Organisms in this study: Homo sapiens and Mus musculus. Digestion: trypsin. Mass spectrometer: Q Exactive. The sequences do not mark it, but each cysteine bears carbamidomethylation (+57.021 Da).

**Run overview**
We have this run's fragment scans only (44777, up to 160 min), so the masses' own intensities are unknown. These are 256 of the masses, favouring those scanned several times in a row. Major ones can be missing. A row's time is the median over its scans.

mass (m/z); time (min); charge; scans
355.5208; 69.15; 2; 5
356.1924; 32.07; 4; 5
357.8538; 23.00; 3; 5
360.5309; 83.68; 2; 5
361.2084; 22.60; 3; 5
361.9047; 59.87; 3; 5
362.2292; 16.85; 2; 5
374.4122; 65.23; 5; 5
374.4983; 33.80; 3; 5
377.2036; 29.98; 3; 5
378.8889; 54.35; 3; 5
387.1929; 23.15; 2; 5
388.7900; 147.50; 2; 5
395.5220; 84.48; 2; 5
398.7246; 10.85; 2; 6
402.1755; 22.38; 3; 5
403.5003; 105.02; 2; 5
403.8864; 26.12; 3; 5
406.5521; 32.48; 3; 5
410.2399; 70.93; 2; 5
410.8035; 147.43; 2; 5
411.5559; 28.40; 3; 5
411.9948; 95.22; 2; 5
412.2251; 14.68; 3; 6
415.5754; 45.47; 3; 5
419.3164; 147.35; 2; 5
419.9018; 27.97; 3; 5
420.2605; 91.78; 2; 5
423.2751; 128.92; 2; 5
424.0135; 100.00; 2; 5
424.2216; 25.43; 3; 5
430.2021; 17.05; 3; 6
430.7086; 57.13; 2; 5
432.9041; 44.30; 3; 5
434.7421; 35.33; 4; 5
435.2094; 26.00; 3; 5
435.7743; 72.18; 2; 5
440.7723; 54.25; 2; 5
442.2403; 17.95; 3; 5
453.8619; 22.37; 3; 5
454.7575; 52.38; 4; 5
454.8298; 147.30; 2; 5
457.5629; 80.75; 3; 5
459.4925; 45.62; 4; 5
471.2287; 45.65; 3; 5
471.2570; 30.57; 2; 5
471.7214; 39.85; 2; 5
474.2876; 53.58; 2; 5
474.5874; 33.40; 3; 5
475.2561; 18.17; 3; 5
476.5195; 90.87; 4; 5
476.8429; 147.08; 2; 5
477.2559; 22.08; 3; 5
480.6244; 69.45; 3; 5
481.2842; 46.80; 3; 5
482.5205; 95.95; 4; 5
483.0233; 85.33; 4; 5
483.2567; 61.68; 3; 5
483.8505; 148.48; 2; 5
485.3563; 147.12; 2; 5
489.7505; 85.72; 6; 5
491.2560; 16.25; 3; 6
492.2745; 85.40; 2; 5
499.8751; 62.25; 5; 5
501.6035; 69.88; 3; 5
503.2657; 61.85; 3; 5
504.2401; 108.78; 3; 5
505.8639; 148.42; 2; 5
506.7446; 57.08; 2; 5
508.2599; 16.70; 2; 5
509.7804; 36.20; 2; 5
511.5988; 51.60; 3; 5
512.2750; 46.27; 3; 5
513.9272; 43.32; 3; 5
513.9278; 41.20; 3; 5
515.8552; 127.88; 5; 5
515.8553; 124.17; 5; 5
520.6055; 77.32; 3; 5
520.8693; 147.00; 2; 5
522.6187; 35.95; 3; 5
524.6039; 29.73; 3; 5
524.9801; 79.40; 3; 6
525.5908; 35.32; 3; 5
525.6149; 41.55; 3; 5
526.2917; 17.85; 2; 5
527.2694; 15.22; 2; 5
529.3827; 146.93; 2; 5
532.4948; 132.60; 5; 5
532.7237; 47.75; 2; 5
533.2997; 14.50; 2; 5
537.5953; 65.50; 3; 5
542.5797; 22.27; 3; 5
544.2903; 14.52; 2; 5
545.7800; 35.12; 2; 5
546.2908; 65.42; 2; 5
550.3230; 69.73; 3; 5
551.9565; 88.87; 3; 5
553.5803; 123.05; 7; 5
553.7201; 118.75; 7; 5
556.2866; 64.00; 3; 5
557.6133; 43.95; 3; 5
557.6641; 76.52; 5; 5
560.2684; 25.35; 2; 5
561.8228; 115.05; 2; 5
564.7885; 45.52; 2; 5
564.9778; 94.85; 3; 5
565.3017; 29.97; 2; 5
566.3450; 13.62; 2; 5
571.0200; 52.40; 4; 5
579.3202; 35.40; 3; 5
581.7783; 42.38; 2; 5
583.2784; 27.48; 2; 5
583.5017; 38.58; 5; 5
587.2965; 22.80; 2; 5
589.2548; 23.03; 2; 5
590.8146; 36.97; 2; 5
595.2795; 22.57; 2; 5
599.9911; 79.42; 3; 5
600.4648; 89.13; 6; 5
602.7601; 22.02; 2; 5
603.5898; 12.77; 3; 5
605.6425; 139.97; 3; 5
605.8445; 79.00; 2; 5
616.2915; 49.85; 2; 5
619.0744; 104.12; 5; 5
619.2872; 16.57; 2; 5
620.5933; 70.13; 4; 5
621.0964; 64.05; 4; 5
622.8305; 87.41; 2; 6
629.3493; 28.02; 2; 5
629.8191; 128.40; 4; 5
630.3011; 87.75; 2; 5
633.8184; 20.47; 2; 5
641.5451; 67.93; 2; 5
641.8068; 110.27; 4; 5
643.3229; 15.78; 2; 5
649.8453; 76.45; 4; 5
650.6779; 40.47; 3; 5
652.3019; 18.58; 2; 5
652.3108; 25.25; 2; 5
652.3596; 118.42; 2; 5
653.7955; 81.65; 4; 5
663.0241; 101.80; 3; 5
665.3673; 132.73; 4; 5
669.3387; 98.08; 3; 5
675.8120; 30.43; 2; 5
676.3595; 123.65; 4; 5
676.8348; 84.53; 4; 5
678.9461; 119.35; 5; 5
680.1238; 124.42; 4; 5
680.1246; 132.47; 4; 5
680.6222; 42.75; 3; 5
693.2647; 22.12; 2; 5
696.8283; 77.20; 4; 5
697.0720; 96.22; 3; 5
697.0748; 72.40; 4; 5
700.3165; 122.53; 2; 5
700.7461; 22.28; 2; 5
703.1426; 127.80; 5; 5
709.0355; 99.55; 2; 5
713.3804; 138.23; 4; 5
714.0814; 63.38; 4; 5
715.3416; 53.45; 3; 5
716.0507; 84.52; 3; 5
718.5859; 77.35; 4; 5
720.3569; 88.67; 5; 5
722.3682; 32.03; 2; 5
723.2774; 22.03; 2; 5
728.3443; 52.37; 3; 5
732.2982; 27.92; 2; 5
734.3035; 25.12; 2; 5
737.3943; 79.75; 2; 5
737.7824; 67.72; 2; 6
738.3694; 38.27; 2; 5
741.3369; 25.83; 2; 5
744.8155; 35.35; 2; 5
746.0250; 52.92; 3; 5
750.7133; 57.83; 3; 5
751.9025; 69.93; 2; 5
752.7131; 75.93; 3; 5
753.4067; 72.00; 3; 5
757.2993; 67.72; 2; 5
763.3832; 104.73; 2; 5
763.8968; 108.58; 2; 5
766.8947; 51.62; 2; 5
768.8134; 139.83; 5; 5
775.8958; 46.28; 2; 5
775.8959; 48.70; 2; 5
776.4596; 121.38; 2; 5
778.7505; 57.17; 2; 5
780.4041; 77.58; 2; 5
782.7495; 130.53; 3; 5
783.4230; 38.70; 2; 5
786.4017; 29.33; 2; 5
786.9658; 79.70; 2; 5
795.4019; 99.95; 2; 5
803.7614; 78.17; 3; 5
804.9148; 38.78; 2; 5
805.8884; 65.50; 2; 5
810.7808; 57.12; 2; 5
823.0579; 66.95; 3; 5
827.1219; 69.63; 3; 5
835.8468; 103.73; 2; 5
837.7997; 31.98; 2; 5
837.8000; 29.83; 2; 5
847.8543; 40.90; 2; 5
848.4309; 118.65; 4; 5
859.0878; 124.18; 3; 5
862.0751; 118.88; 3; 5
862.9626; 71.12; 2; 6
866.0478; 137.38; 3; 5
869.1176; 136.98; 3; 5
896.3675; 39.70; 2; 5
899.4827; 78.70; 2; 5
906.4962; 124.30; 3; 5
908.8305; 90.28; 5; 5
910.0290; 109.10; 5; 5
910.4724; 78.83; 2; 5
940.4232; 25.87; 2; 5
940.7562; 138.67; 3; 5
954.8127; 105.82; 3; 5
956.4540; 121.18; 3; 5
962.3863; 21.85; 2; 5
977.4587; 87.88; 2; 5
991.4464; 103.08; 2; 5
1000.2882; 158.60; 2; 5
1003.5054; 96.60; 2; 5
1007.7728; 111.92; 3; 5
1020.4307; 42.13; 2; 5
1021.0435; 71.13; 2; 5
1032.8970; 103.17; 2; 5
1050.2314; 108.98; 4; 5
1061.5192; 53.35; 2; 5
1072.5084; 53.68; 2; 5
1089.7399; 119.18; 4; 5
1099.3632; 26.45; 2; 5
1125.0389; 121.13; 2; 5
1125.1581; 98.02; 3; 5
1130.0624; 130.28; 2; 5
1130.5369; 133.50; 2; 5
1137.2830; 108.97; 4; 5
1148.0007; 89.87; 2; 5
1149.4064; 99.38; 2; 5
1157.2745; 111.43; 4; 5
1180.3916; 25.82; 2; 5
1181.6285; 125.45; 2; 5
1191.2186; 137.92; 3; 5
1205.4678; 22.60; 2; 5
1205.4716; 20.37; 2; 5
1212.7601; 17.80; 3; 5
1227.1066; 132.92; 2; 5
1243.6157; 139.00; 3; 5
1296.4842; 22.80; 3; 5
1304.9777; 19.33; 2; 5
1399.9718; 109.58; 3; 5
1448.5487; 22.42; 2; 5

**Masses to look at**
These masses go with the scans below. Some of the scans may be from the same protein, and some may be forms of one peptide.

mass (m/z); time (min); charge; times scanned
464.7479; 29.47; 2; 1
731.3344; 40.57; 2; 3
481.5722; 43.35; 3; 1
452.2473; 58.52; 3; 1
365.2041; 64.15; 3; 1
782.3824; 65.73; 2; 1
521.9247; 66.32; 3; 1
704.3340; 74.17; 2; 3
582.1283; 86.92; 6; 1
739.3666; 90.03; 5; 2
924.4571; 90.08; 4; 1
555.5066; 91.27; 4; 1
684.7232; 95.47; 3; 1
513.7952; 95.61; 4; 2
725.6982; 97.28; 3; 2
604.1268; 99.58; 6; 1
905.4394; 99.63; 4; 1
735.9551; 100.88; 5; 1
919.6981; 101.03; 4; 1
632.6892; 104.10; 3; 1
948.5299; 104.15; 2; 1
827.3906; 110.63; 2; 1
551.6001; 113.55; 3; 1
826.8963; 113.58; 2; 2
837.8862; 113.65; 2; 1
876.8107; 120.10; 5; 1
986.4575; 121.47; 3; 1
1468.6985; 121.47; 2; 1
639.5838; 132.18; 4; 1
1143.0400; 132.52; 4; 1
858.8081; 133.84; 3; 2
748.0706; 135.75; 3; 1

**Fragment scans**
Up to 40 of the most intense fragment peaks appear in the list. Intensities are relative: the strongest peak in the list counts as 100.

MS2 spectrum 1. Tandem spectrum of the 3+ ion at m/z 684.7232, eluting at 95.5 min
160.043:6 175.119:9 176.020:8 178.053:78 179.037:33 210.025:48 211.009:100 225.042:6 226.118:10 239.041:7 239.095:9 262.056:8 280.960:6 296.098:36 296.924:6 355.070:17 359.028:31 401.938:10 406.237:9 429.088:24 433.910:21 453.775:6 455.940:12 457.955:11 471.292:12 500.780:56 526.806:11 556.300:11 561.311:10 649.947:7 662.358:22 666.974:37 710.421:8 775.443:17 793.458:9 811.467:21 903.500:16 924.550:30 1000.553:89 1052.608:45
Peak annotations: 175.119 -> y1, 226.118 -> internal QP, 406.237 -> b7(2+), 453.775 -> b8-H2O(2+), 500.780 -> y10(2+), 526.806 -> b9(2+), 556.300 -> y11-NH3(2+), 561.311 -> y5, 662.358 -> y6, 710.421 -> b6, 775.443 -> y7, 793.458 -> b7-H2O, 811.467 -> b7, 903.500 -> y9, 924.550 -> b8, 1000.553 -> y10, 1052.608 -> b9
Peptide: TPLRELTLQPGALTNSGKR, probability 99%
Source protein: Sperm-associated antigen 5 (SPAG5, Q96R06, Homo sapiens)

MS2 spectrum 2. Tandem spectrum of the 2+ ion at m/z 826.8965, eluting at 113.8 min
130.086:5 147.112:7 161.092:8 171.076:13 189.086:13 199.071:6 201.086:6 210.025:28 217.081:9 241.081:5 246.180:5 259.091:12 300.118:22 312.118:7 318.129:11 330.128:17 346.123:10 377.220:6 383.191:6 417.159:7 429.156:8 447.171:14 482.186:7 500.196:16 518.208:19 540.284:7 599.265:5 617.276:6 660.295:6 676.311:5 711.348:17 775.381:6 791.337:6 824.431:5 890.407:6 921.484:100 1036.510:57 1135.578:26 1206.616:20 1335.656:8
Peak annotations: 130.086 -> y1-NH3, 147.112 -> y1, 161.092 -> a2, 171.076 -> b2-H2O, 189.086 -> b2, 199.071 -> internal SE-H2O, 201.086 -> internal EA, 217.081 -> internal SE, 241.081 -> internal EE-H2O, 246.180 -> y2, 259.091 -> internal EE, 300.118 -> b3-H2O, 312.118 -> internal EEA-H2O, 318.129 -> b3, 330.128 -> internal EEA, 346.123 -> internal SEE, 377.220 -> y3, 383.191 -> internal AVDP, 417.159 -> internal SEEA, 429.156 -> b4-H2O, 447.171 -> b4, 500.196 -> b5-H2O, 518.208 -> b5, 540.284 -> y4, 599.265 -> b6-H2O, 617.276 -> b6, 676.311 -> internal PLGNYM, 711.348 -> y6, 824.431 -> y7, 921.484 -> y8, 1036.510 -> y9, 1135.578 -> y10, 1206.616 -> y11, 1335.656 -> y12
Peptide: TSEEAVDPLGNYMVK, probability 99%
Source protein: Sperm-associated antigen 5 (SPAG5, Q96R06, Homo sapiens)

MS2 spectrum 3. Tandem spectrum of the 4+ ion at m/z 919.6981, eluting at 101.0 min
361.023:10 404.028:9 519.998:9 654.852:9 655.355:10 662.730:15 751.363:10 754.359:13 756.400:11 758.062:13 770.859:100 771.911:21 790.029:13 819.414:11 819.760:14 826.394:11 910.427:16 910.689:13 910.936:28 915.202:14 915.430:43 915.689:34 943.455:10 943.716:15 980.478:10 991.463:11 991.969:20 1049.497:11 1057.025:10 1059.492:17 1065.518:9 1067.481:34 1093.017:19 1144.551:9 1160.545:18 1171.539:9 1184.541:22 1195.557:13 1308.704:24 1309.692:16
Peak annotations: 654.852 -> b11(2+), 655.355 -> b11(2+) 13C, 756.400 -> y7, 771.911 -> b13(2+), 790.029 -> y22(3+), 826.394 -> y8-NH3, 915.202 -> parent-H2O(4+), 915.430 -> parent-NH3(4+), 1057.025 -> b18(2+), 1059.492 -> y10, 1067.481 -> y20(2+), 1160.545 -> y11, 1184.541 -> y22(2+), 1308.704 -> b11
Peptide: [-17.0265]-QLRDWKSQLAVPHPETQDSSTQTDTSHSGITNK, probability 60% / anything else, probability 40%
Source protein: Sperm-associated antigen 5 (SPAG5, Q96R06, Homo sapiens), if the peptide is right

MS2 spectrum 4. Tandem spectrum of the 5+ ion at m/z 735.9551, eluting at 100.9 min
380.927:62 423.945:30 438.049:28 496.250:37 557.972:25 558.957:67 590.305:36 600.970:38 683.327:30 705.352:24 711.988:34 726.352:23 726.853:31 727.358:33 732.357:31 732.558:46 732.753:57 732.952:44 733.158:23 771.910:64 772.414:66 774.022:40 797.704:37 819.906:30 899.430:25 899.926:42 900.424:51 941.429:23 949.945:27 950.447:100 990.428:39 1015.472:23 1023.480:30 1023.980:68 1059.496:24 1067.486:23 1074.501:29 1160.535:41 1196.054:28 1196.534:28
Peak annotations: 496.250 -> b4, 590.305 -> b15(3+), 711.988 -> y20(3+), 732.357 -> parent-H2O(5+), 732.558 -> parent-NH3(5+), 732.753 -> parent-NH3(5+) 13C, 732.952 -> parent-NH3(5+) 13C2, 733.158 -> parent-NH3(5+) 13C3, 771.910 -> b13(2+), 772.414 -> b13(2+) 13C, 1059.496 -> y10, 1067.486 -> y20(2+), 1160.535 -> y11
Peptide: [-17.0265]-QLRDWKSQLAVPHPETQDSSTQTDTSHSGITNK, probability 60% / anything else, probability 40%
Source protein: Sperm-associated antigen 5 (SPAG5, Q96R06, Homo sapiens), if the peptide is right

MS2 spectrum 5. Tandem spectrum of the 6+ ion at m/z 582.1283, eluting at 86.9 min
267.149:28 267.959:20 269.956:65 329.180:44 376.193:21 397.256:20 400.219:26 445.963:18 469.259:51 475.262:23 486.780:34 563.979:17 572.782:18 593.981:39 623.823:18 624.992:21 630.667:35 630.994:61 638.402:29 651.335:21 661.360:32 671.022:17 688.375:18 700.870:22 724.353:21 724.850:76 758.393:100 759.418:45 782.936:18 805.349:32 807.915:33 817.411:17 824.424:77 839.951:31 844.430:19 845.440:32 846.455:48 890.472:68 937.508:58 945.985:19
Peak annotations: 329.180 -> b3, 397.256 -> y3, 400.219 -> b4, 593.981 -> y16(3+), 638.402 -> y5, 839.951 -> y15(2+), 890.472 -> y16(2+), 945.985 -> y17-NH3(2+)
Peptide: SQLAVPHPETQDSSTQTDTSHSGITNKLQHLK via the M+2 peak, probability 60% / anything else, probability 40%
Source protein: Sperm-associated antigen 5 (SPAG5, Q96R06, Homo sapiens), if the peptide is right

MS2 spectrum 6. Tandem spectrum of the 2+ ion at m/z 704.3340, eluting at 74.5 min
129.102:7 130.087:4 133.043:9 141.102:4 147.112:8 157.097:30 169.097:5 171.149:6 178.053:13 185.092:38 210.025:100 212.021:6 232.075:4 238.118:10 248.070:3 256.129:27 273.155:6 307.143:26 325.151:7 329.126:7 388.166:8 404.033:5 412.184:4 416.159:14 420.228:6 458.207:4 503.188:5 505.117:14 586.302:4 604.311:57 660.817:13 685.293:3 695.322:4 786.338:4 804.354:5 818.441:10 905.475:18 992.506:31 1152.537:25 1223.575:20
Peak annotations: 129.102 -> y1-H2O, 130.087 -> y1-NH3, 133.043 -> immonium C(cam), 141.102 -> internal PA-CO, 147.112 -> y1, 157.097 -> a2, 169.097 -> internal PA, 185.092 -> b2, 232.075 -> internal AC, 238.118 -> b3-H2O, 248.070 -> internal CS, 256.129 -> b3, 307.143 -> y2, 329.126 -> internal PAC, 388.166 -> a4, 416.159 -> b4, 420.228 -> y3, 458.207 -> internal PSLC, 503.188 -> b5, 586.302 -> y5-H2O, 604.311 -> y5, 660.817 -> y12(2+), 685.293 -> b7-H2O, 695.322 -> parent-H2O(2+), 786.338 -> b8-H2O, 804.354 -> b8, 818.441 -> y7, 905.475 -> y8, 992.506 -> y9, 1152.537 -> y10, 1223.575 -> y11
Peptide: SPACSSLTPSLCK, probability 99%
Source protein: Sperm-associated antigen 5 (SPAG5, Q96R06, Homo sapiens)

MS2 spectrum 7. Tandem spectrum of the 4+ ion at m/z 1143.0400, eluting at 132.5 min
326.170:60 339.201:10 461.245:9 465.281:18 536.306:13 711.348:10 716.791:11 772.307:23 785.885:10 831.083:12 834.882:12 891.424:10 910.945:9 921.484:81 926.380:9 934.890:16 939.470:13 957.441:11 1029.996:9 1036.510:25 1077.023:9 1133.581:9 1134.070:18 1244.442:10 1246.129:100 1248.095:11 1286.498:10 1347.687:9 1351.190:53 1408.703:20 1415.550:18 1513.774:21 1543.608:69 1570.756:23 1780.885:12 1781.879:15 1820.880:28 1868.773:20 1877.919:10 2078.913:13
Compared with scan 2, this peptide measures about 2916.35 Da heavier. Recurring here: that scan's y6, y8 and y9.
Peak annotations: 326.170 -> internal PLD, 339.201 -> internal QPL, 461.245 -> y8(2+), 536.306 -> internal PLDPI, 711.348 -> y6, 772.307 -> b12(2+), 831.083 -> y23(3+), 921.484 -> y8, 926.380 -> b15-NH3(2+), 934.890 -> b15(2+), 939.470 -> y17(2+), 1036.510 -> y9, 1077.023 -> y20(2+), 1246.129 -> y23(2+), 1286.498 -> b10, 1351.190 -> y25(2+), 1408.703 -> y26(2+), 1415.550 -> b11, 1513.774 -> y28(2+), 1543.608 -> b12, 1780.885 -> y16, 1781.879 -> y16 13C, 1868.773 -> b15, 1877.919 -> y17, 2078.913 -> b17
Peptide: WLETCQHESDEQPLDPIPQISSTPKTSEEAVDPLGNYMVK, probability 90%
Source protein: Sperm-associated antigen 5 (SPAG5, Q96R06, Homo sapiens)

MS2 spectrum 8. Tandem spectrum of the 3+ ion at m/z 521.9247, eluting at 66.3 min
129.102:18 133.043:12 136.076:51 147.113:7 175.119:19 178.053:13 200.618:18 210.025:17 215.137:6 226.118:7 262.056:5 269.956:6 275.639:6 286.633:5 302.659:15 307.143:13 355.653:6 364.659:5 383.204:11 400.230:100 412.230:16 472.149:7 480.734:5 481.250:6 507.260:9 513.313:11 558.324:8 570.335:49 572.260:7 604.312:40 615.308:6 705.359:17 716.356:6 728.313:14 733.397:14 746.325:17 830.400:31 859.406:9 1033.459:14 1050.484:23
Relative to scan 6, the neutral mass is about 156.10 Da heavier. Shared peaks include scan 6's y1, y2 and y5. Shifted by that mass: that scan's b3 to 412.230 (b4 here), b4 to 572.260 (b5 here).
Peak annotations: 129.102 -> y1-H2O, 133.043 -> immonium C(cam), 147.113 -> y1, 286.633 -> b5(2+), 302.659 -> y5(2+), 307.143 -> y2, 364.659 -> b7-H2O(2+), 412.230 -> b4, 480.734 -> b9(2+), 507.260 -> y4, 572.260 -> b5, 604.312 -> y5, 705.359 -> y6, 728.313 -> b7-H2O, 746.325 -> b7, 859.406 -> b8
Peptide: RSPACSSLTPSLCK, probability 99%
Source protein: Sperm-associated antigen 5 (SPAG5, Q96R06, Homo sapiens)
Probable second peptide in the scan: LTRDETNYGIPQR, charge 3, m/z 521.60; its peaks: 175.119 -> y1, 215.137 -> b2, 400.230 -> y3, 513.313 -> y4, 570.335 -> y5, 615.308 -> b5, 716.356 -> b6, 733.397 -> y6, 830.400 -> b7, 1050.484 -> b9

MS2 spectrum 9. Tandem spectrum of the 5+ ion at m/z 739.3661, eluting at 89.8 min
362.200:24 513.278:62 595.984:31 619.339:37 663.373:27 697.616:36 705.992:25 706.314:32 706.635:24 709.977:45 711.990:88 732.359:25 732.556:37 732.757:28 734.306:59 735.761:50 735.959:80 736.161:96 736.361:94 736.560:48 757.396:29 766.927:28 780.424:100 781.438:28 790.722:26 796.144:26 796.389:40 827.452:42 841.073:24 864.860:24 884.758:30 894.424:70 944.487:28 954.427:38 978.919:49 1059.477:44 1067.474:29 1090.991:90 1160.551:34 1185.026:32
Peak annotations: 362.200 -> y3, 513.278 -> b4, 595.984 -> b15(3+), 619.339 -> y6, 663.373 -> b11(2+), 711.990 -> y20(3+), 735.761 -> parent-H2O(5+), 735.959 -> parent-NH3(5+), 736.161 -> parent-NH3(5+) 13C, 736.361 -> parent-NH3(5+) 13C2, 736.560 -> parent-NH3(5+) 13C3, 780.424 -> b13(2+), 827.452 -> b6, 944.487 -> y9, 954.427 -> y18(2+), 1067.474 -> y20(2+), 1160.551 -> y11
Peptide: QLRDWKSQLAVPHPETQDSSTQTDTSHSGITNK, probability 90%
Source protein: Sperm-associated antigen 5 (SPAG5, Q96R06, Homo sapiens)

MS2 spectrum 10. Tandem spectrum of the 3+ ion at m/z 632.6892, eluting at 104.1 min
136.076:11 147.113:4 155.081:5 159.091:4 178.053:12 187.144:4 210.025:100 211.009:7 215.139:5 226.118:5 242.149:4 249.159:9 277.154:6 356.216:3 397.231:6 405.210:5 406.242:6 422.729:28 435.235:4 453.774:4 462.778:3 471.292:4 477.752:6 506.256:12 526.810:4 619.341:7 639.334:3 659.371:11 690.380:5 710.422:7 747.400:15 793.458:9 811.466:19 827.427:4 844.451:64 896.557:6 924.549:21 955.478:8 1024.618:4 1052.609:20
Relative to scan 1, the neutral mass is about 156.10 Da lighter. Recurring here: scan 1's b6, b7, b8, b9 and b9(2+). Moved by the same mass: scan 1's y5 to 405.210 (y4 here), y6 to 506.256 (y5 here), y7 to 619.341 (y6 here), y9 to 747.400 (y8 here), y10 to 844.451 (y9 here).
Peak annotations: 147.113 -> y1, 155.081 -> internal PG, 187.144 -> internal LT-CO, 215.139 -> internal LT, 226.118 -> internal QP, 242.149 -> internal LQ, 397.231 -> b7-H2O(2+), 405.210 -> y4, 422.729 -> y9(2+), 453.774 -> b8-H2O(2+), 462.778 -> b8(2+), 477.752 -> y10-H2O(2+), 506.256 -> y5, 526.810 -> b9(2+), 619.341 -> y6, 690.380 -> y7, 710.422 -> b6, 747.400 -> y8, 793.458 -> b7-H2O, 811.466 -> b7, 827.427 -> y9-NH3, 844.451 -> y9, 896.557 -> a8, 924.549 -> b8, 955.478 -> y10-NH3, 1024.618 -> a9, 1052.609 -> b9
Peptide: TPLRELTLQPGALTNSGK, probability 99%
Source protein: Sperm-associated antigen 5 (SPAG5, Q96R06, Homo sapiens)

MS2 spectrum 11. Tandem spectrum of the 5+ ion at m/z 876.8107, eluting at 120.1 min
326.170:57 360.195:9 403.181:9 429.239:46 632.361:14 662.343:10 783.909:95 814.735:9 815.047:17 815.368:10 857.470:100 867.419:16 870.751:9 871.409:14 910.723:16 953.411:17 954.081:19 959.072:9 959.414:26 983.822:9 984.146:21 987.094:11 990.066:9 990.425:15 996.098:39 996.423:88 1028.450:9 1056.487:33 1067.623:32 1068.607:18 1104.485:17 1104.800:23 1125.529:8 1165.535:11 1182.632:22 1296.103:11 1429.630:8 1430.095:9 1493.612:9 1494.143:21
Peak annotations: 326.170 -> internal PLD, 403.181 -> internal DLSS, 429.239 -> y8(2+), 632.361 -> y6, 815.368 -> b14(2+), 857.470 -> y8, 953.411 -> b24(3+), 996.098 -> b25(3+), 1028.450 -> b26(3+), 1067.623 -> y10, 1104.485 -> b28(3+), 1125.529 -> y29(3+), 1182.632 -> y11, 1429.630 -> b24(2+), 1493.612 -> b25(2+)
Peptide: TDLSSEHFSHSSKWLETCQHESDEQPLDPIPQISSTPK via the M+2 peak, probability 50% / TDLSSEHFSHSSKWLETCQ[+0.9840]HESDEQPLDPIPQISSTPK via the M+1 peak, probability 10% / anything else, probability 40%
Deamidation and a 13C precursor both add about 1 Da.
Source protein: Sperm-associated antigen 5 (SPAG5, Q96R06, Homo sapiens), if the peptide is right

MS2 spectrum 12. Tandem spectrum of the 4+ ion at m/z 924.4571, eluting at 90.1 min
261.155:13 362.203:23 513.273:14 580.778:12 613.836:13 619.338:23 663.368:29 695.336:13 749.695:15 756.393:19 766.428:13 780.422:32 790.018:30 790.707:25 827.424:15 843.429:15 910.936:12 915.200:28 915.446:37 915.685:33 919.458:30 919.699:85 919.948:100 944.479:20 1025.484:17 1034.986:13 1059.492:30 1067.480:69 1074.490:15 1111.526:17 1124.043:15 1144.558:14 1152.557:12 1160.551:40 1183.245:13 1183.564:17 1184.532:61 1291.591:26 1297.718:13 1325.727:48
Peak annotations: 261.155 -> y2, 362.203 -> y3, 513.273 -> b4, 580.778 -> y11(2+), 613.836 -> b10(2+), 619.338 -> y6, 663.368 -> b11(2+), 695.336 -> y13(2+), 756.393 -> y7, 780.422 -> b13(2+), 790.018 -> y22(3+), 843.429 -> y8, 919.458 -> parent-H2O(4+), 919.699 -> parent-NH3(4+), 919.948 -> parent-NH3(4+) 13C, 944.479 -> y9, 1025.484 -> b27(3+), 1059.492 -> y10, 1067.480 -> y20(2+), 1152.557 -> b20(2+), 1160.551 -> y11, 1184.532 -> y22(2+), 1325.727 -> b11
Peptide: QLRDWKSQLAVPHPETQDSSTQTDTSHSGITNK via the M+2 peak, probability 90%
Source protein: Sperm-associated antigen 5 (SPAG5, Q96R06, Homo sapiens)

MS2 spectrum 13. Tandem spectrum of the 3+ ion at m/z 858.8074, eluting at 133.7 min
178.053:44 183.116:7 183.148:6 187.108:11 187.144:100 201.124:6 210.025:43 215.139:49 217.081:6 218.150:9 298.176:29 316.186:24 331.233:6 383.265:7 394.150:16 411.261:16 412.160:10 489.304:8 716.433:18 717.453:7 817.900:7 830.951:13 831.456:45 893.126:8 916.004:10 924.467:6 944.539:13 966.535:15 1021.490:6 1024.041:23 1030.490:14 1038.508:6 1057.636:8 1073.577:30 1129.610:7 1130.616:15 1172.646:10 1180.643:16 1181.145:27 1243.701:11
Peak annotations: 187.144 -> a2, 201.124 -> y2-NH3, 215.139 -> b2, 217.081 -> internal DT, 218.150 -> y2, 298.176 -> b3-H2O, 316.186 -> b3, 331.233 -> y3, 411.261 -> b4-H2O, 489.304 -> y5, 716.433 -> y7, 830.951 -> y16(2+), 831.456 -> y8, 916.004 -> y18(2+), 944.539 -> y9, 966.535 -> y19(2+), 1024.041 -> y20(2+), 1057.636 -> y10, 1073.577 -> y21(2+), 1172.646 -> y11, 1180.643 -> y23(2+), 1181.145 -> y23(2+) 13C, 1243.701 -> y12
Peptide: TLTIVDTGIGMTKADLIN[+0.9840]NLGTIAK, probability 50% / TLTLVDTGIGMTKADLIN[+0.9840]NLGTIAK, probability 50%
Mass alone cannot separate the I and L versions.
Source protein: Heat shock protein HSP 90-beta (HSP90AB1, P08238, Homo sapiens) (or a close relative)

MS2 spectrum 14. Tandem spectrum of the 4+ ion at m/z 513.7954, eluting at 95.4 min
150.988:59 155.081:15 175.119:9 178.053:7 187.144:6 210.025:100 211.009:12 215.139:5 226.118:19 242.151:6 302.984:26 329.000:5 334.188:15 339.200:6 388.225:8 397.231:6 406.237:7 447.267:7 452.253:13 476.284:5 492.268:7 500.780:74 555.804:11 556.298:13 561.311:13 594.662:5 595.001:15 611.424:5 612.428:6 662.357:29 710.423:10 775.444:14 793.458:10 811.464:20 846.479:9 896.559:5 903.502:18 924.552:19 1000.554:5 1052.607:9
Same neutral mass as scan 1, at another charge and at about the same time. Recurring here: scan 1's b9, y1, y5, y6, y7, y9, y10 and y10(2+).
Peak annotations: 155.081 -> internal PG, 175.119 -> y1, 187.144 -> internal LT-CO, 215.139 -> internal LT, 226.118 -> internal QP, 242.151 -> internal LQ, 334.188 -> y10(3+), 339.200 -> internal LQP, 388.225 -> y7(2+), 397.231 -> b7-H2O(2+), 406.237 -> b7(2+), 447.267 -> y4, 452.253 -> y9(2+), 492.268 -> y10-NH3(2+), 500.780 -> y10(2+), 555.804 -> y11-H2O(2+), 556.298 -> y11-NH3(2+), 561.311 -> y5, 662.357 -> y6, 710.423 -> b6, 775.444 -> y7, 793.458 -> b7-H2O, 811.464 -> b7, 846.479 -> y8, 896.559 -> a8, 903.502 -> y9, 924.552 -> b8, 1000.554 -> y10, 1052.607 -> b9
Peptide: TPLRELTLQPGALTNSGKR, probability 99%
Source protein: Sperm-associated antigen 5 (SPAG5, Q96R06, Homo sapiens)

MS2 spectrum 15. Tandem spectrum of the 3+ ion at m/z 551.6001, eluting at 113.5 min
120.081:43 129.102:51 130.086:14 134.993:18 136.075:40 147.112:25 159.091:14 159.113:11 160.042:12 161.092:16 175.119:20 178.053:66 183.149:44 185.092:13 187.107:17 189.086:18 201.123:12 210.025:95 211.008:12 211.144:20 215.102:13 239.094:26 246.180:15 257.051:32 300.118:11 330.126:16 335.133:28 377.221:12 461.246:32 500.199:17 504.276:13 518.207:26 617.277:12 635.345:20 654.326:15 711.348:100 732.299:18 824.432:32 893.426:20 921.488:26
The same neutral mass as scan 2, in a different charge state and at about the same time. Recurring here: scan 2's b5, b6, y1, y2, y3, y6, y7 and y8.
Peak annotations: 129.102 -> y1-H2O, 130.086 -> y1-NH3, 136.075 -> immonium Y, 147.112 -> y1, 161.092 -> a2, 183.149 -> internal PL-CO, 187.107 -> internal VD-CO, 189.086 -> b2, 211.144 -> internal PL, 215.102 -> internal VD, 246.180 -> y2, 300.118 -> b3-H2O, 330.126 -> internal EEA, 335.133 -> internal GNY, 377.221 -> y3, 461.246 -> y8(2+), 500.199 -> b5-H2O, 518.207 -> b5, 617.277 -> b6, 654.326 -> y5, 711.348 -> y6, 732.299 -> b7, 824.432 -> y7, 921.488 -> y8
Peptide: TSEEAVDPLGNYMVK, probability 99%
Source protein: Sperm-associated antigen 5 (SPAG5, Q96R06, Homo sapiens)

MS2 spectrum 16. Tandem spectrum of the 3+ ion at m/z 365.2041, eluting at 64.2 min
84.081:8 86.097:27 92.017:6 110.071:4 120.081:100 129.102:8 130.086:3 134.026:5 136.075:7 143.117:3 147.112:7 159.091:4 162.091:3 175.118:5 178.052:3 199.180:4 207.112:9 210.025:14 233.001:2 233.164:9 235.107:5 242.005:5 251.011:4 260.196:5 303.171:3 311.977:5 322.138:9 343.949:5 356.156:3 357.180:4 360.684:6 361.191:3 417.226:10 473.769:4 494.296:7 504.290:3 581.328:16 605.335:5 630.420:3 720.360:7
Peak annotations: 84.081 -> immonium K-NH3, 86.097 -> immonium L/I, 120.081 -> immonium F, 175.118 -> y1, 233.164 -> a2, 303.171 -> y5(2+), 360.684 -> y6(2+), 417.226 -> y7(2+), 473.769 -> y8(2+), 504.290 -> y4, 605.335 -> y5, 720.360 -> y6
Peptide: FLLDTNKSR, probability 99%
Source protein: DNA replication licensing factor MCM6 (MCM6, Q14566, Homo sapiens)

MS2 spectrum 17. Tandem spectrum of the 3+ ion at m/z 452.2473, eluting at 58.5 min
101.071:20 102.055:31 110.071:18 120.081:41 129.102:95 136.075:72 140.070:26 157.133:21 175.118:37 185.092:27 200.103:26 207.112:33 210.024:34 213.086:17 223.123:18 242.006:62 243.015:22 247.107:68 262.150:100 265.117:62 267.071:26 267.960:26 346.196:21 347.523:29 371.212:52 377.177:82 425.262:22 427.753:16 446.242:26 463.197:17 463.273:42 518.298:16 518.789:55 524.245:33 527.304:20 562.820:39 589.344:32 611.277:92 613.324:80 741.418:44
Peak annotations: 101.071 -> immonium Q, 102.055 -> a1, 110.071 -> immonium H, 175.118 -> y1, 213.086 -> b2-H2O, 371.212 -> y6(2+), 425.262 -> y3, 427.753 -> y7(2+), 446.242 -> parent-H2O(3+), 463.273 -> y8(2+), 518.789 -> y9-NH3(2+), 527.304 -> y9(2+), 562.820 -> y10(2+), 613.324 -> y5, 741.418 -> y6
Peptide: ETAQAIKGMHIR, probability 99%
Source protein: Large ribosomal subunit protein uL22 (RPL17, P18621, Homo sapiens)

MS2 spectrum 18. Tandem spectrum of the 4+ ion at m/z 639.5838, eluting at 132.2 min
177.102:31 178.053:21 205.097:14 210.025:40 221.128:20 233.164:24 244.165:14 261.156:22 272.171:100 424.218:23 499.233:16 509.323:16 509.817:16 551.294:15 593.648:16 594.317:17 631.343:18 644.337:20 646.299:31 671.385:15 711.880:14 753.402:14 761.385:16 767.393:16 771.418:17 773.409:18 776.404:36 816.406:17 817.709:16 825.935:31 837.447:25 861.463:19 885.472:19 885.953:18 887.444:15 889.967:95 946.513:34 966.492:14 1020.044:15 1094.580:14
Peak annotations: 261.156 -> y3, 424.218 -> y4, 499.233 -> b5-H2O, 593.648 -> y18(3+), 631.343 -> y19(3+), 646.299 -> b6-H2O, 711.880 -> y14(2+), 767.393 -> y15-H2O(2+), 776.404 -> y15(2+), 816.406 -> b8-H2O, 825.935 -> y16(2+), 837.447 -> y9, 861.463 -> y17(2+), 887.444 -> b9-H2O, 889.967 -> y18(2+), 946.513 -> y19(2+), 966.492 -> y10, 1020.044 -> y20(2+), 1094.580 -> y11
Peptide: QAVSMFLGAVEEAKKEGGTVVYGGK, probability 99%
Source protein: Alpha-aminoadipic semialdehyde dehydrogenase (ALDH7A1, P49419, Homo sapiens)

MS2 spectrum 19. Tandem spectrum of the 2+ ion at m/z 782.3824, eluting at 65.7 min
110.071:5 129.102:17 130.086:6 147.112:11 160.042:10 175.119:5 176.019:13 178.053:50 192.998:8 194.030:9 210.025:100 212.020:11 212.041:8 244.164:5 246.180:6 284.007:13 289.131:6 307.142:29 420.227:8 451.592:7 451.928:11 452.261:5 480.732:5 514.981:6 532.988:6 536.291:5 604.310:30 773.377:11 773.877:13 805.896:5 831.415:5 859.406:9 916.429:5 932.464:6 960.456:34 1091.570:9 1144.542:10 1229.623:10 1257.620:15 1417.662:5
The same neutral mass as scan 8, in a different charge state. Shared peaks include that scan's b8, b9(2+), y1, y2 and y5.
Peak annotations: 129.102 -> y1-H2O, 130.086 -> y1-NH3, 147.112 -> y1, 289.131 -> y2-H2O, 307.142 -> y2, 420.227 -> y3, 480.732 -> b9(2+), 604.310 -> y5, 773.377 -> parent-H2O(2+), 773.877 -> parent-NH3(2+), 831.415 -> a8, 859.406 -> b8, 932.464 -> a9, 960.456 -> b9, 1144.542 -> b11, 1229.623 -> a12, 1257.620 -> b12, 1417.662 -> b13
Peptide: RSPACSSLTPSLCK, probability 90%
Source protein: Sperm-associated antigen 5 (SPAG5, Q96R06, Homo sapiens)

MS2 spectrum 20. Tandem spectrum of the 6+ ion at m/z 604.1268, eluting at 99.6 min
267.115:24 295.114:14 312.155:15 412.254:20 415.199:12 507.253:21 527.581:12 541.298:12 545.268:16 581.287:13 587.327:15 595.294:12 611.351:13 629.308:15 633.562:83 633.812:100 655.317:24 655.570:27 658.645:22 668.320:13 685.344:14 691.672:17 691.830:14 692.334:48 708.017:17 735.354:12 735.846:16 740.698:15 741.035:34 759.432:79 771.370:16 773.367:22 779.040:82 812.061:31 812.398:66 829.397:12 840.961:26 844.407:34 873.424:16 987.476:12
Peak annotations: 312.155 -> internal PVD, 412.254 -> b4, 415.199 -> y7(2+), 541.298 -> b5, 545.268 -> y5, 581.287 -> b6-NH3, 658.645 -> y17(3+), 668.320 -> b7-NH3, 685.344 -> b7, 691.672 -> y18(3+), 692.334 -> y6, 740.698 -> y19(3+), 741.035 -> y19(3+) 13C, 779.040 -> y20(3+), 812.061 -> y21(3+), 812.398 -> y21(3+) 13C, 829.397 -> y7, 844.407 -> y22(3+), 873.424 -> y15(2+), 987.476 -> y17(2+)
Peptide: LGLQEGSNNSSPVDFVNNKRTDLSSEHFSHSSK via the M+2 peak, probability 70% / LGLQEGSNN[+0.9840]SSPVDFVNNKRTDLSSEHFSHSSK via the M+1 peak, probability 10% / LGLQEGSN[+0.9840]NSSPVDFVNNKRTDLSSEHFSHSSK via the M+1 peak, probability 10% / anything else, probability 10%
Deamidation and a 13C precursor both add about 1 Da.
Source protein: Sperm-associated antigen 5 (SPAG5, Q96R06, Homo sapiens)

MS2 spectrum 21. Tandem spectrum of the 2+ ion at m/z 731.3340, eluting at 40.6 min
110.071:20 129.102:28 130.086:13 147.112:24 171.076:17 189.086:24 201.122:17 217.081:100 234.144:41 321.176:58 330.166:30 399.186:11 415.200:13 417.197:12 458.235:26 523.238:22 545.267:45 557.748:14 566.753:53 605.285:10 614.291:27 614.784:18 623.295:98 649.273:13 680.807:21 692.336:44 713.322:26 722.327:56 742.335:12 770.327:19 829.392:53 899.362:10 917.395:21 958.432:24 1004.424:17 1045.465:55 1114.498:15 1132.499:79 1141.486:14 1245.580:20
Peak annotations: 110.071 -> immonium H, 129.102 -> y1-H2O, 130.086 -> y1-NH3, 147.112 -> y1, 189.086 -> a2, 201.122 -> internal LS, 217.081 -> b2, 234.144 -> y2, 321.176 -> y3, 330.166 -> b3, 399.186 -> b4-H2O, 415.200 -> y7(2+), 417.197 -> b4, 458.235 -> y4, 523.238 -> y9(2+), 545.267 -> y5, 557.748 -> y10-H2O(2+), 566.753 -> y10(2+), 614.291 -> y11-H2O(2+), 614.784 -> y11-NH3(2+), 623.295 -> y11(2+), 649.273 -> b12-H2O(2+), 680.807 -> y12(2+), 692.336 -> y6, 722.327 -> parent-H2O(2+), 742.335 -> a7, 770.327 -> b7, 829.392 -> y7, 917.395 -> b8, 958.432 -> y8, 1004.424 -> b9, 1045.465 -> y9, 1114.498 -> y10-H2O, 1132.499 -> y10, 1141.486 -> b10, 1245.580 -> y11
Peptide: TDLSSEHFSHSSK, probability 99%
Source protein: Sperm-associated antigen 5 (SPAG5, Q96R06, Homo sapiens)

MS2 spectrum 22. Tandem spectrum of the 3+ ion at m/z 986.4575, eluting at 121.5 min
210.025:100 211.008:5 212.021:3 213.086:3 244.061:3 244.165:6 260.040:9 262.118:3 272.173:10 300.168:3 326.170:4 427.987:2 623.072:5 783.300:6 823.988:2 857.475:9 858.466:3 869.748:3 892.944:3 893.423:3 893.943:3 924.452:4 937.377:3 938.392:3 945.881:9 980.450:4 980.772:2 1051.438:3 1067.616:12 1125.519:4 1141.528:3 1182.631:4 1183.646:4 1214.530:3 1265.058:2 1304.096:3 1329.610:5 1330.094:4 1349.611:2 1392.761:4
Peak annotations: 244.165 -> y2, 272.173 -> a2, 300.168 -> b2, 326.170 -> internal PLD, 783.300 -> b12(2+), 857.475 -> y8, 893.943 -> y16(2+), 937.377 -> b15-NH3(2+), 938.392 -> b7-NH3, 945.881 -> b15(2+), 980.450 -> parent-H2O(3+), 980.772 -> parent-NH3(3+), 1067.616 -> y10, 1125.519 -> y20-H2O(2+), 1182.631 -> y11, 1265.058 -> y22(2+), 1329.610 -> y23(2+), 1392.761 -> y13
Peptide: WLETCQHESDEQPLDPIPQISSTPK, carrying a sodium ion in place of a proton (+21.982 Da) at an undetermined site, probability 40% / anything else, probability 60%
Source protein: Sperm-associated antigen 5 (SPAG5, Q96R06, Homo sapiens), if the peptide is right

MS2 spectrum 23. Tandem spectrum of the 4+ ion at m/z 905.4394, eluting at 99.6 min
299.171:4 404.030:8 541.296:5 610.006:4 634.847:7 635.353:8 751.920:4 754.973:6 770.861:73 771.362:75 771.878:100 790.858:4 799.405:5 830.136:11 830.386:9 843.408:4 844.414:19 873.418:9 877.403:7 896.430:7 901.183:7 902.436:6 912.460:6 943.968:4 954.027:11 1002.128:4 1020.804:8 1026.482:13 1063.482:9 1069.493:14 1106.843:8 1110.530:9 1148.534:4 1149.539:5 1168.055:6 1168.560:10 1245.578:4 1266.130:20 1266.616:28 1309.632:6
Peak annotations: 299.171 -> internal GLQ, 541.296 -> b5, 799.405 -> b8, 844.414 -> y22(3+), 873.418 -> y15(2+), 902.436 -> y24(3+), 1026.482 -> y28(3+), 1069.493 -> y29(3+), 1110.530 -> y19(2+), 1168.055 -> y20(2+), 1168.560 -> y20(2+) 13C, 1245.578 -> y11, 1266.130 -> y22(2+), 1309.632 -> y23(2+)
Peptide: LGLQEGSNNSSPVDFVNNKRTDLSSEHFSHSSK via the M+1 peak, probability 90%
Source protein: Sperm-associated antigen 5 (SPAG5, Q96R06, Homo sapiens)

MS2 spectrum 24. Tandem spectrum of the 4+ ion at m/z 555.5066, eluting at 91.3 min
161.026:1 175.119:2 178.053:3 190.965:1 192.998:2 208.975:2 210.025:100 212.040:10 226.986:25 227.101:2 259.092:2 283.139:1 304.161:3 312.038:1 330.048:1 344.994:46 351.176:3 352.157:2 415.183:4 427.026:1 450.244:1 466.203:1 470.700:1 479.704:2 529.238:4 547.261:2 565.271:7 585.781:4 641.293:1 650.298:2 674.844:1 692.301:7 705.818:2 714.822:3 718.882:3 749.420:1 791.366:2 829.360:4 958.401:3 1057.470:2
Peak annotations: 175.119 -> y1, 283.139 -> b5(2+), 304.161 -> y2, 351.176 -> b3, 352.157 -> internal HVD, 415.183 -> y7(2+), 450.244 -> b4, 466.203 -> internal NHVD, 470.700 -> y8-H2O(2+), 479.704 -> y8(2+), 529.238 -> y9(2+), 547.261 -> b5-H2O, 565.271 -> b5, 585.781 -> y10(2+), 641.293 -> y11-H2O(2+), 650.298 -> y11(2+), 692.301 -> y6, 705.818 -> y12-H2O(2+), 714.822 -> y12(2+), 791.366 -> b7, 829.360 -> y7, 958.401 -> y8, 1057.470 -> y9
Peptide: VNHVDPEEEIVEHGAMEER, probability 99%
Source protein: Sperm-associated antigen 5 (SPAG5, Q96R06, Homo sapiens)

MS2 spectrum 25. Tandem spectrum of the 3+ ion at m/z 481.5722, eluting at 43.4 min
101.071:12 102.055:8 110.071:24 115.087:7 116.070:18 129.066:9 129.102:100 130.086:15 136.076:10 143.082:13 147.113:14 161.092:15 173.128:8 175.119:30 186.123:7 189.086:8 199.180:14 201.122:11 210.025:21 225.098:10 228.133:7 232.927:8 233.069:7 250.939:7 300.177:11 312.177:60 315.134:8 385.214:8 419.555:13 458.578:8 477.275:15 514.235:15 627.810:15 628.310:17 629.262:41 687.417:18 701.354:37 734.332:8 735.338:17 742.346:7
Peak annotations: 101.071 -> immonium Q, 110.071 -> immonium H, 161.092 -> a2, 175.119 -> y1, 189.086 -> b2, 312.177 -> y2, 315.134 -> y5(2+), 514.235 -> y4, 627.810 -> y10(2+), 628.310 -> y10(2+) 13C, 629.262 -> y5, 701.354 -> b6, 742.346 -> y6
Peptide: STLRDQIN[+0.9840]SDHR, probability 99%
Source protein: Splicing factor 3A subunit 3 (SF3A3, Q12874, Homo sapiens)

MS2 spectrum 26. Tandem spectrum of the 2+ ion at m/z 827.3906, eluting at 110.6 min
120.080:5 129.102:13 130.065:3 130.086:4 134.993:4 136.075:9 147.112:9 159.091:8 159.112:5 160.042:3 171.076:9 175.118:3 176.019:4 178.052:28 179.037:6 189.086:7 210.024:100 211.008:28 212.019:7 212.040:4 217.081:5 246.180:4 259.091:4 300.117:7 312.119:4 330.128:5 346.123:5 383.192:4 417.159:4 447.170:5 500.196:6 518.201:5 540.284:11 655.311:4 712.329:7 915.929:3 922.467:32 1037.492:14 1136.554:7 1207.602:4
Against scan 15, the neutral mass is about 0.99 Da heavier. Recurring here: that scan's b2, y1 and y2. Moved by the same mass: scan 15's y5 to 655.311, y6 to 712.329, y8 to 922.467.
Peak annotations: 129.102 -> y1-H2O, 130.086 -> y1-NH3, 136.075 -> immonium Y, 147.112 -> y1, 171.076 -> b2-H2O, 189.086 -> b2, 246.180 -> y2, 300.117 -> b3-H2O, 312.119 -> internal EEA-H2O, 330.128 -> internal EEA, 346.123 -> internal SEE, 383.192 -> internal AVDP, 417.159 -> internal SEEA, 447.170 -> b4, 500.196 -> b5-H2O, 540.284 -> y4, 655.311 -> y5, 712.329 -> y6, 922.467 -> y8, 1037.492 -> y9, 1136.554 -> y10, 1207.602 -> y11
Peptide: TSEEAVDPLGN[+0.9840]YMVK, probability 99%
Source protein: Sperm-associated antigen 5 (SPAG5, Q96R06, Homo sapiens)

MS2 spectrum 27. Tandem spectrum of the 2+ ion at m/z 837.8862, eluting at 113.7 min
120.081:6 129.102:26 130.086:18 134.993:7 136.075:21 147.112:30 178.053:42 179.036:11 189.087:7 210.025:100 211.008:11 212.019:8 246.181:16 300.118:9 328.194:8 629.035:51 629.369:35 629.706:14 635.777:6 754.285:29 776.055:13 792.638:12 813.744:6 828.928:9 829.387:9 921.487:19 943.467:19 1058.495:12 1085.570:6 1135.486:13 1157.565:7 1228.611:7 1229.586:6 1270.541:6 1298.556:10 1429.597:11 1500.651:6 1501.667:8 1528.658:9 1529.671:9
Relative to scan 15, the neutral mass is about 21.98 Da heavier. Recurring here: that scan's b2, y1, y2 and y8. Moved by the same mass: that scan's b7 to 754.285.
Peak annotations: 129.102 -> y1-H2O, 130.086 -> y1-NH3, 136.075 -> immonium Y, 147.112 -> y1, 189.087 -> b2, 246.181 -> y2, 300.118 -> b3-H2O, 754.285 -> b7, 921.487 -> y8, 1058.495 -> y9, 1135.486 -> b11, 1157.565 -> y10, 1228.611 -> y11, 1298.556 -> b12, 1429.597 -> b13, 1528.658 -> b14, 1529.671 -> b14 13C
Peptide: TSEEAVDPLGNYMVK with a sodium ion in place of a proton (+21.982 Da); the site is not settled, probability 90%
Source protein: Sperm-associated antigen 5 (SPAG5, Q96R06, Homo sapiens)

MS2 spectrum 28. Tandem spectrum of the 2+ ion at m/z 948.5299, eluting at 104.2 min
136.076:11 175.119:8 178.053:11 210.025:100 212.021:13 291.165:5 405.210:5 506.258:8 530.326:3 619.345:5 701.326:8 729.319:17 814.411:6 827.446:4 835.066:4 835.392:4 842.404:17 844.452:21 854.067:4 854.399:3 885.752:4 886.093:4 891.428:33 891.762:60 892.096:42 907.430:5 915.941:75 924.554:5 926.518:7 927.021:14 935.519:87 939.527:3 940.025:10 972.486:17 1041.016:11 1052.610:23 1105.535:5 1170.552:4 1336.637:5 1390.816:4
Same neutral mass as scan 10, in a different charge state and at about the same time. The peaks in common include scan 10's b8, b9, y4, y5, y6 and y9.
Peak annotations: 291.165 -> y3, 405.210 -> y4, 506.258 -> y5, 619.345 -> y6, 844.452 -> y9, 924.554 -> b8, 939.527 -> parent-H2O(2+), 940.025 -> parent-NH3(2+), 1052.610 -> b9, 1390.816 -> b13
Peptide: TPLRELTLQPGALTNSGK, probability 90%
Source protein: Sperm-associated antigen 5 (SPAG5, Q96R06, Homo sapiens)

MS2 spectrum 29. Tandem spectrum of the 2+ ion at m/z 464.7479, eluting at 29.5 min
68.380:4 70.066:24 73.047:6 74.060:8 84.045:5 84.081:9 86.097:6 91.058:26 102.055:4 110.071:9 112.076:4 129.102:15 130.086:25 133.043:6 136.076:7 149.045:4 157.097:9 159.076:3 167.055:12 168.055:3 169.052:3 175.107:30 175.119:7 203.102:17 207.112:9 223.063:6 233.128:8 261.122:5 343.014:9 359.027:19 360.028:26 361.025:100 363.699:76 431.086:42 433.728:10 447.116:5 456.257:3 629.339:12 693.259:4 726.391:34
Peak annotations: 70.066 -> immonium P, 74.060 -> a1, 84.081 -> immonium K-NH3, 136.076 -> immonium Y, 175.107 -> a2, 175.119 -> y1, 203.102 -> b2, 363.699 -> y5(2+), 629.339 -> y4, 726.391 -> y5
Peptide: TTPYYKR, probability 80% / anything else, probability 20%
Source protein: Pre-mRNA-splicing factor RBM22 (RBM22, Q9NW64, Homo sapiens), if the peptide is right

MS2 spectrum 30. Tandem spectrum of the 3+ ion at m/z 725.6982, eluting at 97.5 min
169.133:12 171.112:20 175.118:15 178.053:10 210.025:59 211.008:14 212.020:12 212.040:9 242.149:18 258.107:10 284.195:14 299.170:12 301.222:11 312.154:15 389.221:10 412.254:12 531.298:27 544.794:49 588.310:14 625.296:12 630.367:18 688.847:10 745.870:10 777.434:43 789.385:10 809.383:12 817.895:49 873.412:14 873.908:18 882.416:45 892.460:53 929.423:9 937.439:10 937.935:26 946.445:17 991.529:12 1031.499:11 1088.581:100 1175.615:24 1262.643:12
Peak annotations: 171.112 -> b2, 175.118 -> y1, 242.149 -> internal LQ, 258.107 -> internal QE, 284.195 -> b3, 299.170 -> internal GLQ, 312.154 -> internal PVD, 389.221 -> y6(2+), 412.254 -> b4, 531.298 -> y4, 544.794 -> y9(2+), 588.310 -> y10(2+), 630.367 -> y5, 688.847 -> y12(2+), 745.870 -> y13(2+), 777.434 -> y6, 789.385 -> y14(2+), 809.383 -> y15-NH3(2+), 817.895 -> y15(2+), 873.412 -> y16-H2O(2+), 873.908 -> y16-NH3(2+), 882.416 -> y16(2+), 892.460 -> y7, 937.439 -> y17-H2O(2+), 937.935 -> y17-NH3(2+), 946.445 -> y17(2+), 991.529 -> y8, 1031.499 -> y19(2+), 1088.581 -> y9, 1175.615 -> y10, 1262.643 -> y11
Peptide: LGLQEGSNNSSPVDFVNNKR, probability 99%
Source protein: Sperm-associated antigen 5 (SPAG5, Q96R06, Homo sapiens)

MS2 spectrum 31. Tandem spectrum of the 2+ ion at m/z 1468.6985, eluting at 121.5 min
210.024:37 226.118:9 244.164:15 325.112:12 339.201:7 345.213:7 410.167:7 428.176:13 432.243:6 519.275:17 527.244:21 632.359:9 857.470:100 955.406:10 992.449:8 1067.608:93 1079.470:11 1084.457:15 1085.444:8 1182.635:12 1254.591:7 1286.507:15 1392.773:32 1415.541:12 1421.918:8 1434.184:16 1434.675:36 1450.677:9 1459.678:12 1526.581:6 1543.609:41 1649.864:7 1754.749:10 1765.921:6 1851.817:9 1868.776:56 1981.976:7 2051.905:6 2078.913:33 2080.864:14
Peak annotations: 226.118 -> internal QP, 244.164 -> y2, 339.201 -> internal QPL, 345.213 -> y3, 432.243 -> y4, 519.275 -> y5, 632.359 -> y6, 857.470 -> y8, 955.406 -> b7, 1067.608 -> y10, 1079.470 -> b18-H2O(2+), 1084.457 -> b8, 1182.635 -> y11, 1286.507 -> b10, 1392.773 -> y13, 1415.541 -> b11, 1459.678 -> parent-NH3(2+), 1526.581 -> b12-NH3, 1543.609 -> b12, 1649.864 -> y15, 1868.776 -> b15, 2078.913 -> b17
Peptide: WLETCQHESDEQPLDPIPQISSTPK via the M+1 peak, probability 99%
Source protein: Sperm-associated antigen 5 (SPAG5, Q96R06, Homo sapiens)

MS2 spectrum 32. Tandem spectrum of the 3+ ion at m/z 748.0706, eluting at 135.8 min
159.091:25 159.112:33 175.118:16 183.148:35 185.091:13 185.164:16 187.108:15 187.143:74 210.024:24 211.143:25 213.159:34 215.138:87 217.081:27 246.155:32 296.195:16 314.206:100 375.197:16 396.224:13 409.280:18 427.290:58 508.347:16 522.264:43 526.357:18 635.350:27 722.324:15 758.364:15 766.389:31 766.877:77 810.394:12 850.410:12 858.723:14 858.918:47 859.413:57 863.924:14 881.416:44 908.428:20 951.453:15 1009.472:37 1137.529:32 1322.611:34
Peak annotations: 175.118 -> y1, 183.148 -> internal PL-CO, 185.091 -> internal PS, 185.164 -> internal IV-CO, 187.143 -> a2, 211.143 -> internal PL, 213.159 -> internal IV, 215.138 -> b2, 246.155 -> y2, 296.195 -> b3-H2O, 314.206 -> b3, 375.197 -> y3, 396.224 -> internal PLGQ, 409.280 -> b4-H2O, 427.290 -> b4, 508.347 -> b5-H2O, 522.264 -> y4, 526.357 -> b5, 635.350 -> y5, 758.364 -> y13-NH3(2+), 766.389 -> y6, 766.877 -> y13(2+), 810.394 -> y14(2+), 850.410 -> y15-NH3(2+), 858.918 -> y15(2+), 859.413 -> y15(2+) 13C, 881.416 -> y7, 1009.472 -> y8, 1137.529 -> y9, 1322.611 -> y11
Peptide: TIVLVPSPLGQQQDMIFEAR, probability 99%
Source protein: Sperm-associated antigen 5 (SPAG5, Q96R06, Homo sapiens)

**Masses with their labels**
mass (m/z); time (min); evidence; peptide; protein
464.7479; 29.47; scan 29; TTPYYKR (uncertain); RBM22, if the peptide is right
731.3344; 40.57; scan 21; TDLSSEHFSHSSK; SPAG5
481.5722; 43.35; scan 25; STLRDQIN[+0.9840]SDHR; SF3A3
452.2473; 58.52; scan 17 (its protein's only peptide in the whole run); ETAQAIKGMHIR; RPL17 (rests on one peptide)
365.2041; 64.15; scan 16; FLLDTNKSR; MCM6
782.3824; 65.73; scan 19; RSPACSSLTPSLCK; SPAG5
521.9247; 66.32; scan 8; RSPACSSLTPSLCK; SPAG5
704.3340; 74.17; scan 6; SPACSSLTPSLCK; SPAG5
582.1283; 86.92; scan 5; SQLAVPHPETQDSSTQTDTSHSGITNKLQHLK via the M+2 peak (uncertain); SPAG5, if the peptide is right
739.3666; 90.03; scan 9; QLRDWKSQLAVPHPETQDSSTQTDTSHSGITNK; SPAG5
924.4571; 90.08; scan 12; QLRDWKSQLAVPHPETQDSSTQTDTSHSGITNK via the M+2 peak; SPAG5
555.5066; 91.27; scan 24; VNHVDPEEEIVEHGAMEER; SPAG5
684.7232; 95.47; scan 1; TPLRELTLQPGALTNSGKR; SPAG5
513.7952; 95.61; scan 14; TPLRELTLQPGALTNSGKR; SPAG5
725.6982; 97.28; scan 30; LGLQEGSNNSSPVDFVNNKR; SPAG5
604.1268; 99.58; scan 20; LGLQEGSNNSSPVDFVNNKRTDLSSEHFSHSSK via the M+2 peak (uncertain); SPAG5
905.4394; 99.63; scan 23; LGLQEGSNNSSPVDFVNNKRTDLSSEHFSHSSK via the M+1 peak; SPAG5
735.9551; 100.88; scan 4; [-17.0265]-QLRDWKSQLAVPHPETQDSSTQTDTSHSGITNK (uncertain); SPAG5, if the peptide is right
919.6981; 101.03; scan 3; [-17.0265]-QLRDWKSQLAVPHPETQDSSTQTDTSHSGITNK (uncertain); SPAG5, if the peptide is right
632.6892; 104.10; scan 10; TPLRELTLQPGALTNSGK; SPAG5
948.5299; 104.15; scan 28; TPLRELTLQPGALTNSGK; SPAG5
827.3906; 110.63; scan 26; TSEEAVDPLGN[+0.9840]YMVK; SPAG5
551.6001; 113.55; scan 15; TSEEAVDPLGNYMVK; SPAG5
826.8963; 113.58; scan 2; TSEEAVDPLGNYMVK; SPAG5
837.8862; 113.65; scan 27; TSEEAVDPLGNYMVK and a sodium ion in place of a proton (+21.982 Da), position not fixed by the fragments; SPAG5
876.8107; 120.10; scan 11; TDLSSEHFSHSSKWLETCQHESDEQPLDPIPQISSTPK via the M+2 peak (only a guess); SPAG5, if the peptide is right
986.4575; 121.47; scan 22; WLETCQHESDEQPLDPIPQISSTPK with a sodium ion in place of a proton (+21.982 Da) (unlocalised) (only a guess); SPAG5, if the peptide is right
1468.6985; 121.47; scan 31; WLETCQHESDEQPLDPIPQISSTPK via the M+1 peak; SPAG5
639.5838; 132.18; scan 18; QAVSMFLGAVEEAKKEGGTVVYGGK; ALDH7A1
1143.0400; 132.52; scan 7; WLETCQHESDEQPLDPIPQISSTPKTSEEAVDPLGNYMVK; SPAG5
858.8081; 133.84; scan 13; TLTIVDTGIGMTKADLIN[+0.9840]NLGTIAK (I or L uncertain); HSP90AB1 (or a close relative)
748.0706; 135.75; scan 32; TIVLVPSPLGQQQDMIFEAR; SPAG5

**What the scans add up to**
- Scans 1, 2, 6, 7, 8, 9, 10, 12, 14, 15, 19, 20, 21, 23, 24, 26, 27, 28, 30, 31 and 32: 13 peptides of Sperm-associated antigen 5 (SPAG5, Q96R06, Homo sapiens). These scans cover residues 24-148, 260-278 and 451-483 of its 1193 residues. Scans 3, 4, 5, 11 and 22 may belong here too.